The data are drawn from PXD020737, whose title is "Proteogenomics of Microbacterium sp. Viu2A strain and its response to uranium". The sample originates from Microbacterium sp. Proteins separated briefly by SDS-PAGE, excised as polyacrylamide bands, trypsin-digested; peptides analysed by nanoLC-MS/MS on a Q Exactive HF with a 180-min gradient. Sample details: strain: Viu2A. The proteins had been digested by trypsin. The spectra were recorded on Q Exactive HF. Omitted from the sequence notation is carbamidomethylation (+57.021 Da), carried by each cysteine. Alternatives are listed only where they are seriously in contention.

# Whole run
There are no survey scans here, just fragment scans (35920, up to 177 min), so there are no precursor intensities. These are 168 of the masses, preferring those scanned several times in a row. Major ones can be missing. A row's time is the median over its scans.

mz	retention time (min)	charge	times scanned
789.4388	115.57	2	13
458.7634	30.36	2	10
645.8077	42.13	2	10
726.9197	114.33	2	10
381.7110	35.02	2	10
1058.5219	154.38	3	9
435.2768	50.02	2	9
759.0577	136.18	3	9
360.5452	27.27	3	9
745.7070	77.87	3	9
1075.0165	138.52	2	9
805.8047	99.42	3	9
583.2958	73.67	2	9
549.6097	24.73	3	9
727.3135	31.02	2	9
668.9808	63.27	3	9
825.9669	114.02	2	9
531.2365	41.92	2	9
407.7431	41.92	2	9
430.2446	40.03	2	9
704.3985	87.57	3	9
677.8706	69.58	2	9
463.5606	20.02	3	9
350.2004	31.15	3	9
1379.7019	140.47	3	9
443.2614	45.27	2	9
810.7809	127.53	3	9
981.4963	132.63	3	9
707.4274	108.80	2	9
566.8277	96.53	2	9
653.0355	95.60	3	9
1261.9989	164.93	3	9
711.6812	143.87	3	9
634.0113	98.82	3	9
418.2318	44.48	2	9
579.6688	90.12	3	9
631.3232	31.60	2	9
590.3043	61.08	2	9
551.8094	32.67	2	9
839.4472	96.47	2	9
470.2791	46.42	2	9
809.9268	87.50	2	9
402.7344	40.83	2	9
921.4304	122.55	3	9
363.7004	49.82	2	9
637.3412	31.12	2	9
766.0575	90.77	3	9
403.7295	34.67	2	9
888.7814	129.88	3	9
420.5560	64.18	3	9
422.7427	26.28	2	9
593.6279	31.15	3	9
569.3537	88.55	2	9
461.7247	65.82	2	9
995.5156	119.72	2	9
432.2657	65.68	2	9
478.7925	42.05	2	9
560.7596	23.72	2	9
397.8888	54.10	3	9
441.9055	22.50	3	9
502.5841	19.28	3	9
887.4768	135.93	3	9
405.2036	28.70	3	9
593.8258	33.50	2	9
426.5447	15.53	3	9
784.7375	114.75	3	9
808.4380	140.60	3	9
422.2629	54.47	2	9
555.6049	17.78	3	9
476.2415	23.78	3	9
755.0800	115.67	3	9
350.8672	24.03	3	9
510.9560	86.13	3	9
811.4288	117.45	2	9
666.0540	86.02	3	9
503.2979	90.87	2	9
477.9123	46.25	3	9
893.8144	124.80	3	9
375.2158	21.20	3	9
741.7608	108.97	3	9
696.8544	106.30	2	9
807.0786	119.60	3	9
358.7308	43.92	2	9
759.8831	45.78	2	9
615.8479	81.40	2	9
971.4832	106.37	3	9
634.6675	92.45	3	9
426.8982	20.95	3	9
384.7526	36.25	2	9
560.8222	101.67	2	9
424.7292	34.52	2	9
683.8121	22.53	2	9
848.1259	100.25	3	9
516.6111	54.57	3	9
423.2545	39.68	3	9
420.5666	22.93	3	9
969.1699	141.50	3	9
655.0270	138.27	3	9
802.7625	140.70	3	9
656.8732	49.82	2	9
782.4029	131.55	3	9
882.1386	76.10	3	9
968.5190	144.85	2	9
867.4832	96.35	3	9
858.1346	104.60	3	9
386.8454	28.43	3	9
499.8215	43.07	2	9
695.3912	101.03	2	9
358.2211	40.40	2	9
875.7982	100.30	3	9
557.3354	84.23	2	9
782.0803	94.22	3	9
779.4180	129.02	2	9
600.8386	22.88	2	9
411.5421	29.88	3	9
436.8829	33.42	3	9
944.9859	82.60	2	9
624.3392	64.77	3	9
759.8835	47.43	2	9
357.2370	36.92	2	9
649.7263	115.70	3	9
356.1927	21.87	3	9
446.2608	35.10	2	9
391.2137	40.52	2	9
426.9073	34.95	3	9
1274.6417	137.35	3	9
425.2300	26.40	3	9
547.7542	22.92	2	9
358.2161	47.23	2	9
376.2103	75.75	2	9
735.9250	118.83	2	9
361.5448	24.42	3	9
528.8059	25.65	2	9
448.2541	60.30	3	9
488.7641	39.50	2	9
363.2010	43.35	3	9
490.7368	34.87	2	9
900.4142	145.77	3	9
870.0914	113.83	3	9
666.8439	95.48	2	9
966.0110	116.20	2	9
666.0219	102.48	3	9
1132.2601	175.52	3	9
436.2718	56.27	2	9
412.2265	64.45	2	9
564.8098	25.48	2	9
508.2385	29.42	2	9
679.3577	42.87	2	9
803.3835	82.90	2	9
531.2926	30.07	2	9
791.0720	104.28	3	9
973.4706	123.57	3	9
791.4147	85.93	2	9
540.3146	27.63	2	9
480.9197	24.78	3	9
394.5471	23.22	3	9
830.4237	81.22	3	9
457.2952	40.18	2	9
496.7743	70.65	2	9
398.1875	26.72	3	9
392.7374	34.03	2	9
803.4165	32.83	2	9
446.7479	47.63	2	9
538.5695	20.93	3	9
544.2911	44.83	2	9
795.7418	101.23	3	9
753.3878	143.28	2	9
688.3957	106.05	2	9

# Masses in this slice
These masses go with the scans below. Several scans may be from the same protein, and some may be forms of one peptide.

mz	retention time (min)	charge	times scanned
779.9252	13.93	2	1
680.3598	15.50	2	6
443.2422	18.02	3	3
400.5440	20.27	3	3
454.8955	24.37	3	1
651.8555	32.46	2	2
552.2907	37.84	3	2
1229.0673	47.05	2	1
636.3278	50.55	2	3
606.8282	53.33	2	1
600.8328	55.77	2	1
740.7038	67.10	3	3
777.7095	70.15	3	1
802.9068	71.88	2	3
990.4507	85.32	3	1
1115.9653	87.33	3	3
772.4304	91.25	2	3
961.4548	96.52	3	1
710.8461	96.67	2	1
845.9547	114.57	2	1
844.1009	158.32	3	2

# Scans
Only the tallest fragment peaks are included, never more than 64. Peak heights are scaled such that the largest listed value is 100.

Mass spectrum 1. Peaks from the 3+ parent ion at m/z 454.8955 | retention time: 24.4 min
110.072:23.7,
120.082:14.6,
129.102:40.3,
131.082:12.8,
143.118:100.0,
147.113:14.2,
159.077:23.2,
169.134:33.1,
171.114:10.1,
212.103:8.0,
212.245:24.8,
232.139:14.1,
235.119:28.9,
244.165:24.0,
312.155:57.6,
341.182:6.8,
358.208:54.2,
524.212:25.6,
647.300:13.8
Plausible peptides:
1) GIPVDPHSSDPNK [highly likely]
Interpreted peaks: {"143.118": "a(2)", "312.155": "int(PVD)", "358.208": "y(3)", "129.102": "y(1)-H2O", "235.119": "int(PH)", "524.212": "int(PHSSD)", "110.072": "imm(H)", "147.113": "y(1)", "647.300": "y(6)", "131.082": "y(2)++", "171.114": "b(2)", "212.103": "int(PN)", "341.182": "y(3)-NH3"}

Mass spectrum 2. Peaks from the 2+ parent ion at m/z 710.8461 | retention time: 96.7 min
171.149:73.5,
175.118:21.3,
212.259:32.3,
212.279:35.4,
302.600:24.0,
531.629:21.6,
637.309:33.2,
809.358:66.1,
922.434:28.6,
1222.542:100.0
Plausible peptides:
1) VVGDQLGDWFER [highly likely]
Interpreted peaks: {"1222.542": "y(10)", "171.149": "a(2)", "809.358": "y(6)", "637.309": "y(4)", "922.434": "y(7)", "175.118": "y(1)"}

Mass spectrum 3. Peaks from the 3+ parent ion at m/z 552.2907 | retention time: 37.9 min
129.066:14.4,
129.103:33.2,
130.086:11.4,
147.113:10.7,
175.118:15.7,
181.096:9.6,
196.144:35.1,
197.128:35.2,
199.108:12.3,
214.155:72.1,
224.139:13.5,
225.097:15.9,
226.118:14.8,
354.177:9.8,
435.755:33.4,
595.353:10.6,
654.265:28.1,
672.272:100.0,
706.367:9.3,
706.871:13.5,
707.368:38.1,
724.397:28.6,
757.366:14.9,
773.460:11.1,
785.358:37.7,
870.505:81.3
Plausible peptides:
1) HSFADGGIPQQKLEK [highly likely]
Interpreted peaks: {"672.272": "b(7)", "870.505": "y(7)", "707.368": "y(13)-NH3++", "785.358": "b(8)", "435.755": "y(7)++", "129.103": "y(1)-H2O", "724.397": "int(PQQKLE)", "654.265": "b(7)-H2O", "225.097": "b(2)", "757.366": "a(8)", "226.118": "int(PQ)", "130.086": "y(1)-NH3", "147.113": "y(1)", "595.353": "int(PQQKL)", "354.177": "int(PQQ)"}

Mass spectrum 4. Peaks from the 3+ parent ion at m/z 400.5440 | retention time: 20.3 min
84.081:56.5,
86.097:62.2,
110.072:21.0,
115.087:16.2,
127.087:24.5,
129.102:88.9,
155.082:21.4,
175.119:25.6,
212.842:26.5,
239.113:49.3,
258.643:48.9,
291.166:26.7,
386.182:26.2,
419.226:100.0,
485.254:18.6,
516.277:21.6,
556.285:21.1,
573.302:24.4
Plausible peptides:
1) THFVAAGPGAGSK [almost certain]
Interpreted peaks: {"419.226": "y(5)", "129.102": "y(1)-H2O", "84.081": "imm(K-NH3)", "239.113": "b(2)", "258.643": "y(6)++", "291.166": "y(3)", "386.182": "b(3)", "127.087": "int(GP-CO)", "573.302": "y(7)", "516.277": "y(6)", "155.082": "int(GP)", "556.285": "b(5)", "110.072": "imm(H)", "485.254": "b(4)"}

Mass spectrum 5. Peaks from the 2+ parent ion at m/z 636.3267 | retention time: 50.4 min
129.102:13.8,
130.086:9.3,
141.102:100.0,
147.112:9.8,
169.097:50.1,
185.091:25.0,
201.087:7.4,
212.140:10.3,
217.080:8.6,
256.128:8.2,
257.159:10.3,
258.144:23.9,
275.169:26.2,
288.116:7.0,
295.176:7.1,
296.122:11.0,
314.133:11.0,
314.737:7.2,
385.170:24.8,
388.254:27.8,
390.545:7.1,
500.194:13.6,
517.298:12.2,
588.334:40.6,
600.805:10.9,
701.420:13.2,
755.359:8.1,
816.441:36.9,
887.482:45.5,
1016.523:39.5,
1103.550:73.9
Plausible peptides:
1) APSEADLAEIQK [more likely than not]
2) APSEADLAELQK [less likely]
Interpreted peaks (best match): {"141.102": "a(2)", "1103.550": "y(10)", "169.097": "b(2)", "887.482": "y(8)", "588.334": "y(5)", "1016.523": "y(9)", "816.441": "y(7)", "388.254": "y(3)", "275.169": "y(2)", "185.091": "int(PS)", "385.170": "b(4)", "258.144": "y(2)-NH3", "129.102": "y(1)-H2O", "500.194": "int(PSEAD)", "701.420": "y(6)", "517.298": "y(4)", "296.122": "int(PSE-H2O)", "314.133": "int(PSE)", "600.805": "y(11)++", "257.159": "y(2)-H2O", "147.112": "y(1)", "130.086": "y(1)-NH3", "217.080": "int(SE)", "256.128": "b(3)", "755.359": "b(8)", "201.087": "int(EA)", "288.116": "int(SEA)"}

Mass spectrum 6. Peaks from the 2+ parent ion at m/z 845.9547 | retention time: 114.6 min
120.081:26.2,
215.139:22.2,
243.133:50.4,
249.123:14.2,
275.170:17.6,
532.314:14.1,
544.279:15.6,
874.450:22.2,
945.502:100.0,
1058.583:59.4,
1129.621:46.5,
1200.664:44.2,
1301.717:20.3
Plausible peptides:
1) ELFTAALADVQASVAGK [almost certain]
Interpreted peaks: {"945.502": "y(10)", "1058.583": "y(11)", "243.133": "b(2)", "1129.621": "y(12)", "1200.664": "y(13)", "120.081": "imm(F)", "215.139": "a(2)", "874.450": "y(9)", "1301.717": "y(14)", "275.170": "y(3)", "544.279": "b(5)-H2O", "249.123": "int(FT)", "532.314": "y(6)"}

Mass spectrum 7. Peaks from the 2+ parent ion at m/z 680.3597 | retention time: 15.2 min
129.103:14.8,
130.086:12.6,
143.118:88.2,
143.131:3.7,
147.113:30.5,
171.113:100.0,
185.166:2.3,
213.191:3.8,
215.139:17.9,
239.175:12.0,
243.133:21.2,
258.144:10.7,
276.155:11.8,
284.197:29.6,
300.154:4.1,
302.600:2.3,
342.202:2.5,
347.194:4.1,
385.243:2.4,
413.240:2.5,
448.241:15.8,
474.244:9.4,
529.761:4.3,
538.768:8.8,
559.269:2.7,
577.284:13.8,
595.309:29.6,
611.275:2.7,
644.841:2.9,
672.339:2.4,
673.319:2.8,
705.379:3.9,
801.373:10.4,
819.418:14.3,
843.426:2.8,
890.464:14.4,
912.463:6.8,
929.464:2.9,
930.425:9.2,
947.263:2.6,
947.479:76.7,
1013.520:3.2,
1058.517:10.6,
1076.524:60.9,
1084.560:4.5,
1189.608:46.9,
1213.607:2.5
Plausible peptides:
1) AVLEGANKETAEK [almost certain]
Interpreted peaks: {"171.113": "b(2)", "143.118": "a(2)", "947.479": "y(9)", "1076.524": "y(10)", "1189.608": "y(11)", "147.113": "y(1)", "595.309": "y(11)++", "284.197": "b(3)", "243.133": "int(LE)", "215.139": "int(LE-CO)", "448.241": "y(4)", "129.103": "y(1)-H2O", "890.464": "y(8)", "819.418": "y(7)", "577.284": "y(5)", "130.086": "y(1)-NH3", "276.155": "y(2)", "258.144": "y(2)-H2O", "1058.517": "y(10)-H2O", "474.244": "y(9)++", "538.768": "y(10)++", "1084.560": "b(11)", "529.761": "y(10)-H2O++", "347.194": "y(3)", "300.154": "int(LEG)", "705.379": "y(6)", "1013.520": "b(10)", "644.841": "y(12)++", "929.464": "y(9)-H2O", "559.269": "y(5)-H2O", "413.240": "b(4)", "1213.607": "b(12)", "342.202": "int(VLE)", "385.243": "a(4)"}

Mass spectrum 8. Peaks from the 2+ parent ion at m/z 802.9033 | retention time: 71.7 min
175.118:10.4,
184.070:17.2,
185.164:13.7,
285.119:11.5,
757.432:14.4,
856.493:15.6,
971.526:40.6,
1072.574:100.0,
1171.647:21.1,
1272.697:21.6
Plausible peptides:
1) GSGMTVTDVNQLVQR [almost certain]
Interpreted peaks: {"1072.574": "y(9)", "971.526": "y(8)", "1272.697": "y(11)", "1171.647": "y(10)", "184.070": "b(3)-H2O", "856.493": "y(7)", "757.432": "y(6)", "175.118": "y(1)"}

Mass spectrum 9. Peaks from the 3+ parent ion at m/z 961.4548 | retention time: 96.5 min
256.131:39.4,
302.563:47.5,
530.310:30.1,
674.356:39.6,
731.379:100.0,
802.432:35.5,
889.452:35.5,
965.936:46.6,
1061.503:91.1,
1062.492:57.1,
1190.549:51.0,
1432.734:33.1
Plausible peptides:
1) DCTSKDPSISEIFLVEGDSAGGSAVQGR [highly likely]
Interpreted peaks: {"731.379": "y(8)", "1061.503": "y(12)", "1190.549": "y(13)", "674.356": "y(7)", "802.432": "y(9)", "889.452": "y(10)", "530.310": "y(5)"}

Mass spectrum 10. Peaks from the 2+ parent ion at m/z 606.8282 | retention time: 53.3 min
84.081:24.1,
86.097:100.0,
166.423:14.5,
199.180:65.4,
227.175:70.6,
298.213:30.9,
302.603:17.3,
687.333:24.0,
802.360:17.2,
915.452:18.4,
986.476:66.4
Plausible peptides:
1) ILALDNGFHGR [highly likely]
Interpreted peaks: {"86.097": "imm(L/I)", "227.175": "b(2)", "986.476": "y(9)", "199.180": "a(2)", "298.213": "b(3)", "687.333": "y(6)", "915.452": "y(8)", "802.360": "y(7)"}

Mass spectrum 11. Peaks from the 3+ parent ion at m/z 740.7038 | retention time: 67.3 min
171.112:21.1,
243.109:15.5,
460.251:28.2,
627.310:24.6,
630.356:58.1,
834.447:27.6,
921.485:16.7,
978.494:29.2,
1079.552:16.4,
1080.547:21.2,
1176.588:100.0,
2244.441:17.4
Plausible peptides:
1) AAENAGIASSATPTGSGFGLGGGAAK [highly likely]
Interpreted peaks: {"1176.588": "y(14)", "630.356": "y(8)", "978.494": "y(12)", "460.251": "y(6)", "834.447": "y(10)", "627.310": "b(7)", "1080.547": "y(13) isotope", "171.112": "int(GI)", "921.485": "y(11)", "1079.552": "y(13)", "243.109": "int(NAG)"}

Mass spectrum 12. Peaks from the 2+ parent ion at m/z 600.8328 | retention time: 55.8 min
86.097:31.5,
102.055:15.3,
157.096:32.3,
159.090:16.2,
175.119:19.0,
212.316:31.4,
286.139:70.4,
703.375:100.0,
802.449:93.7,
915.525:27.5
Plausible peptides:
1) VGEIVTENALR [almost certain]
Interpreted peaks: {"703.375": "y(6)", "802.449": "y(7)", "286.139": "b(3)", "157.096": "b(2)", "86.097": "imm(L/I)", "915.525": "y(8)", "175.119": "y(1)", "102.055": "imm(E)"}

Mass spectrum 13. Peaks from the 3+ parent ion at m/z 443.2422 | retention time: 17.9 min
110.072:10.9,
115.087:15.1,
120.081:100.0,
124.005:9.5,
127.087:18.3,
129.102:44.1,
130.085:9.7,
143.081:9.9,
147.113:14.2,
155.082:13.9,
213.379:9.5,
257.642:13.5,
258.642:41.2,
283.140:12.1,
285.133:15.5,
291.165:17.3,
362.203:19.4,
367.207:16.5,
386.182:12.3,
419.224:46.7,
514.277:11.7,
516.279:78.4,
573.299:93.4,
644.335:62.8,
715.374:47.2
Relative to scan 4, the neutral mass is about 128.09 Da heavier. Shared peaks include scan 4's y(3), y(5), y(6), y(6)++ and y(7). Shifted by that mass: scan 4's b(2) to 367.207 (b(3) here), b(3) to 514.277 (b(4) here).
Plausible peptides:
1) KTHFVAAGPGAGSK [almost certain]
Interpreted peaks: {"120.081": "imm(F)", "573.299": "y(7)", "516.279": "y(6)", "644.335": "y(8)", "715.374": "y(9)", "419.224": "y(5)", "129.102": "y(1)-H2O", "258.642": "y(6)++", "362.203": "y(4)", "127.087": "int(GP-CO)", "291.165": "y(3)", "367.207": "b(3)", "285.133": "int(HF)", "115.087": "int(AA-CO)", "147.113": "y(1)", "155.082": "int(GP)", "257.642": "b(4)++", "386.182": "int(THF)", "283.140": "int(AGPG)", "514.277": "b(4)", "110.072": "imm(H)", "143.081": "int(AA)", "130.085": "y(1)-NH3"}

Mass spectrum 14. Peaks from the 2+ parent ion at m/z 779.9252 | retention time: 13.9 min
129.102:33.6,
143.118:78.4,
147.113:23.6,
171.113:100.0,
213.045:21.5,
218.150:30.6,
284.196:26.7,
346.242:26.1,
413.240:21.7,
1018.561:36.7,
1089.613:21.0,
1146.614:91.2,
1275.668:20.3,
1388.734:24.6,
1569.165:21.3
Against scan 7, the neutral mass is about 199.13 Da heavier. Recurring here: scan 7's b(2), b(3), b(4) and y(1). Shifted by that mass: scan 7's y(7) to 1018.561 (y(9) here), y(9) to 1146.614 (y(11) here), y(10) to 1275.668 (y(12) here), y(11) to 1388.734 (y(13) here).
Plausible peptides:
1) AVLEGANKETAEKAK [almost certain]
Interpreted peaks: {"171.113": "b(2)", "1146.614": "y(11)", "143.118": "a(2)", "1018.561": "y(9)", "129.102": "y(1)-H2O", "218.150": "y(2)", "284.196": "b(3)", "346.242": "y(3)", "1388.734": "y(13)", "147.113": "y(1)", "413.240": "b(4)", "1275.668": "y(12)"}

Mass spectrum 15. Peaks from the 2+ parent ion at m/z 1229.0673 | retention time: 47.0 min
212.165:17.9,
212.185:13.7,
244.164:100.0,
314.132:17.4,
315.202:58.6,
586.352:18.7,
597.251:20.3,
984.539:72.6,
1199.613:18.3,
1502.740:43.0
Plausible peptides:
1) PESPADETESNTGGTPATEGTIAPK [highly likely]
Interpreted peaks: {"244.164": "y(2)", "984.539": "y(10)", "315.202": "y(3)", "597.251": "b(6)", "586.352": "y(6)", "1199.613": "y(13)", "314.132": "b(3)"}

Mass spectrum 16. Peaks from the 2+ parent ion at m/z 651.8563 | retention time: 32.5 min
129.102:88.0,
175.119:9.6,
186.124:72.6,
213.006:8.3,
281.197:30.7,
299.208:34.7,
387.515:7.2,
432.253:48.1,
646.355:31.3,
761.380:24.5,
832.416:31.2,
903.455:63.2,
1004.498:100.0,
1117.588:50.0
Plausible peptides:
1) GKLTAADVDGTVR [almost certain]
Interpreted peaks: {"1004.498": "y(10)", "186.124": "b(2)", "903.455": "y(9)", "1117.588": "y(11)", "432.253": "y(4)", "299.208": "b(3)", "646.355": "y(6)", "832.416": "y(8)", "281.197": "b(3)-H2O", "761.380": "y(7)", "175.119": "y(1)"}

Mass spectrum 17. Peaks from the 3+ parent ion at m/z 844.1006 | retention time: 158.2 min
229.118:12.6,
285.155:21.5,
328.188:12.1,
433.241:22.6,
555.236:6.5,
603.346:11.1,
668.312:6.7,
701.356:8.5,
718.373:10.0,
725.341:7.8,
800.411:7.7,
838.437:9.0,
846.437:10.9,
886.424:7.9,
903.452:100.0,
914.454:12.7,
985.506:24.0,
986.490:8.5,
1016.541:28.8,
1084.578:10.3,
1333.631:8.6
Plausible peptides:
1) AVNPDEVLFVIDAMIGQDAVNTAK [almost certain]
Interpreted peaks: {"903.452": "y(9)", "1016.541": "y(10)", "985.506": "b(9)", "433.241": "y(4)", "285.155": "b(3)", "229.118": "int(EV)", "328.188": "int(VID)", "603.346": "y(6)", "846.437": "y(8)", "1084.578": "b(10)", "718.373": "y(7)", "838.437": "b(8)", "1333.631": "y(13)", "701.356": "y(7)-NH3", "886.424": "y(9)-NH3", "725.341": "b(7)"}

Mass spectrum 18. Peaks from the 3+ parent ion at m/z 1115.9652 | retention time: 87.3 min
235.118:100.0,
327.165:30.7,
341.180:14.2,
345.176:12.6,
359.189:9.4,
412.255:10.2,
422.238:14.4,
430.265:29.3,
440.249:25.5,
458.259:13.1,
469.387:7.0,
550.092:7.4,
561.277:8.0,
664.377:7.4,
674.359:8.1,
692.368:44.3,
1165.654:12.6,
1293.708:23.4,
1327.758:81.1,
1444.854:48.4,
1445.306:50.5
Plausible peptides:
1) VGSTIPHPVQGEAAAGVVLLRPAAAGTGVIAGGPVR [about even]
Interpreted peaks: {"235.118": "int(PH)", "1327.758": "y(29)++", "692.368": "b(7)", "327.165": "b(4)-H2O", "430.265": "a(5)", "440.249": "b(5)-H2O", "1293.708": "y(15)", "458.259": "b(5)", "1165.654": "y(26)++", "345.176": "b(4)", "359.189": "int(GSTI)", "674.359": "b(7)-H2O", "664.377": "a(7)"}

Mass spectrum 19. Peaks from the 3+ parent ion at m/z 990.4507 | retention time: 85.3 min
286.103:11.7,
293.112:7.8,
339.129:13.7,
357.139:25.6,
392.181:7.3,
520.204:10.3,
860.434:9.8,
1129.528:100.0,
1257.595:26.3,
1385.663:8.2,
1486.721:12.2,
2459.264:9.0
Plausible peptides:
1) ESSAYEVEEDGSTVTKQPGDVFFYER [about even]
Interpreted peaks: {"1129.528": "y(9)", "1257.595": "y(10)", "357.139": "b(4)-H2O", "1486.721": "y(12)", "286.103": "b(3)-H2O", "520.204": "b(5)-H2O", "860.434": "y(6)", "1385.663": "y(11)", "293.112": "int(YE)", "392.181": "int(YEV)"}

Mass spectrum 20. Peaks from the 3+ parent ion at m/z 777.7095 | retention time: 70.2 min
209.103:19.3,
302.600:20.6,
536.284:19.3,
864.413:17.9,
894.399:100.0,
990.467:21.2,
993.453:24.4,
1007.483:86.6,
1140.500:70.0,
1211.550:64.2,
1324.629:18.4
Plausible peptides:
1) HAEVVNDEIIAFESEDTERK [highly likely]
Interpreted peaks: {"894.399": "b(8)", "1007.483": "b(9)", "1140.500": "y(9)", "1211.550": "y(10)", "993.453": "y(8)", "990.467": "b(9)-NH3", "536.284": "b(5)", "209.103": "b(2)", "1324.629": "y(11)", "864.413": "y(7)"}

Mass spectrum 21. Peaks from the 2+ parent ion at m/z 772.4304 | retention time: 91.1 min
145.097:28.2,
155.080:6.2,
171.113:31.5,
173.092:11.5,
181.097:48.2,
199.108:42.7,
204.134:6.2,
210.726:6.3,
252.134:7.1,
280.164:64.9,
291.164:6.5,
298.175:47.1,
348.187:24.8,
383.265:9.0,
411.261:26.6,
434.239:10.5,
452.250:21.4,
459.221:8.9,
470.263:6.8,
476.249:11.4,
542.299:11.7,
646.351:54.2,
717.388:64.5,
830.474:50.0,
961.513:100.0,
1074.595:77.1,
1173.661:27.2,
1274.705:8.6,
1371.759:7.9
Plausible peptides:
1) TAPTVIMLAGLQGSGK [almost certain]
Interpreted peaks: {"961.513": "y(10)", "1074.595": "y(11)", "280.164": "int(PTV-H2O)", "717.388": "y(8)", "646.351": "y(7)", "830.474": "y(9)", "181.097": "int(PT-H2O)", "298.175": "int(PTV)", "199.108": "int(PT)", "171.113": "int(GL)", "145.097": "a(2)", "1173.661": "y(12)", "411.261": "int(PTVI)", "348.187": "y(4)", "452.250": "b(5)-H2O", "542.299": "int(PTVIM)", "173.092": "b(2)", "476.249": "y(5)", "459.221": "y(5)-NH3", "1274.705": "y(13)", "1371.759": "y(14)", "252.134": "b(3)-H2O", "470.263": "b(5)", "291.164": "y(3)", "155.080": "b(2)-H2O", "204.134": "y(2)"}

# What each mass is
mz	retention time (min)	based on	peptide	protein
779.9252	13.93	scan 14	AVLEGANKETAEKAK	rplL
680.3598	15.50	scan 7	AVLEGANKETAEK	rplL
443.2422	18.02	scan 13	KTHFVAAGPGAGSK	ligA1
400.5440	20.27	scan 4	THFVAAGPGAGSK	ligA1
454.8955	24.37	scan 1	GIPVDPHSSDPNK	gyrB
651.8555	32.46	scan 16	GKLTAADVDGTVR	ffh
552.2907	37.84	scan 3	HSFADGGIPQQKLEK	gyrB
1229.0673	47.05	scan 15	PESPADETESNTGGTPATEGTIAPK	gyrB
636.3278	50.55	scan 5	APSEADLAEIQK (I or L uncertain)	ffh
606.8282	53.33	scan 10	ILALDNGFHGR	Acetylornithine transaminase (A0AAD3X1Z7)
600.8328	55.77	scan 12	VGEIVTENALR	ligA1
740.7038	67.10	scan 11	AAENAGIASSATPTGSGFGLGGGAAK	ffh
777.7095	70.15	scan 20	HAEVVNDEIIAFESEDTERK	gyrB
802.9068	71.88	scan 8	GSGMTVTDVNQLVQR	ffh
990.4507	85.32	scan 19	ESSAYEVEEDGSTVTKQPGDVFFYER (uncertain)	gyrB, if the peptide is right
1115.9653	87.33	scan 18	VGSTIPHPVQGEAAAGVVLLRPAAAGTGVIAGGPVR (uncertain)	rpsE, if the peptide is right
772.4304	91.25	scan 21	TAPTVIMLAGLQGSGK	ffh
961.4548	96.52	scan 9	DCTSKDPSISEIFLVEGDSAGGSAVQGR	gyrB
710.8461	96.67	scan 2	VVGDQLGDWFER	gyrB
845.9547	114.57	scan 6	ELFTAALADVQASVAGK	Acetylornithine transaminase (A0AAD3X1Z7)
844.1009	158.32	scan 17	AVNPDEVLFVIDAMIGQDAVNTAK	ffh

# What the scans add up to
- Scans 1, 2, 3, 9, 15 and 20: 6 peptides of DNA gyrase subunit B (gyrB, A0A4Y4B511, Microbacterium maritypicum). These scans cover residues 3-27, 105-117, 172-186, 279-298, 401-412 and 458-485 of its 689 residues. Scan 19 may belong here too.
- Scans 4, 12 and 13: 3 peptides of DNA ligase (ligA1, A0A4Y4B5C3, Microbacterium maritypicum). These scans cover residues 145-155 and 729-742 of its 777 residues.
- Scans 5, 8, 11, 16, 17 and 21: 6 peptides of Signal recognition particle protein (ffh, A0ACD4B1I5, Microbacterium maritypicum). These scans cover residues 22-34, 100-115, 215-238, 407-421 and 477-514 of its 519 residues.
- Scans 6 and 10: 2 peptides of Acetylornithine transaminase (F6W70_15670, A0AAD3X1Z7, Microbacterium maritypicum). These scans cover residues 128-138 and 382-398 of its 401 residues.
- Scans 7 and 14: 2 peptides of 50S ribosomal protein L7/L12 (rplL, A0ACD4B4M9, Microbacterium maritypicum). These scans cover residues 100-114 of its 127 residues.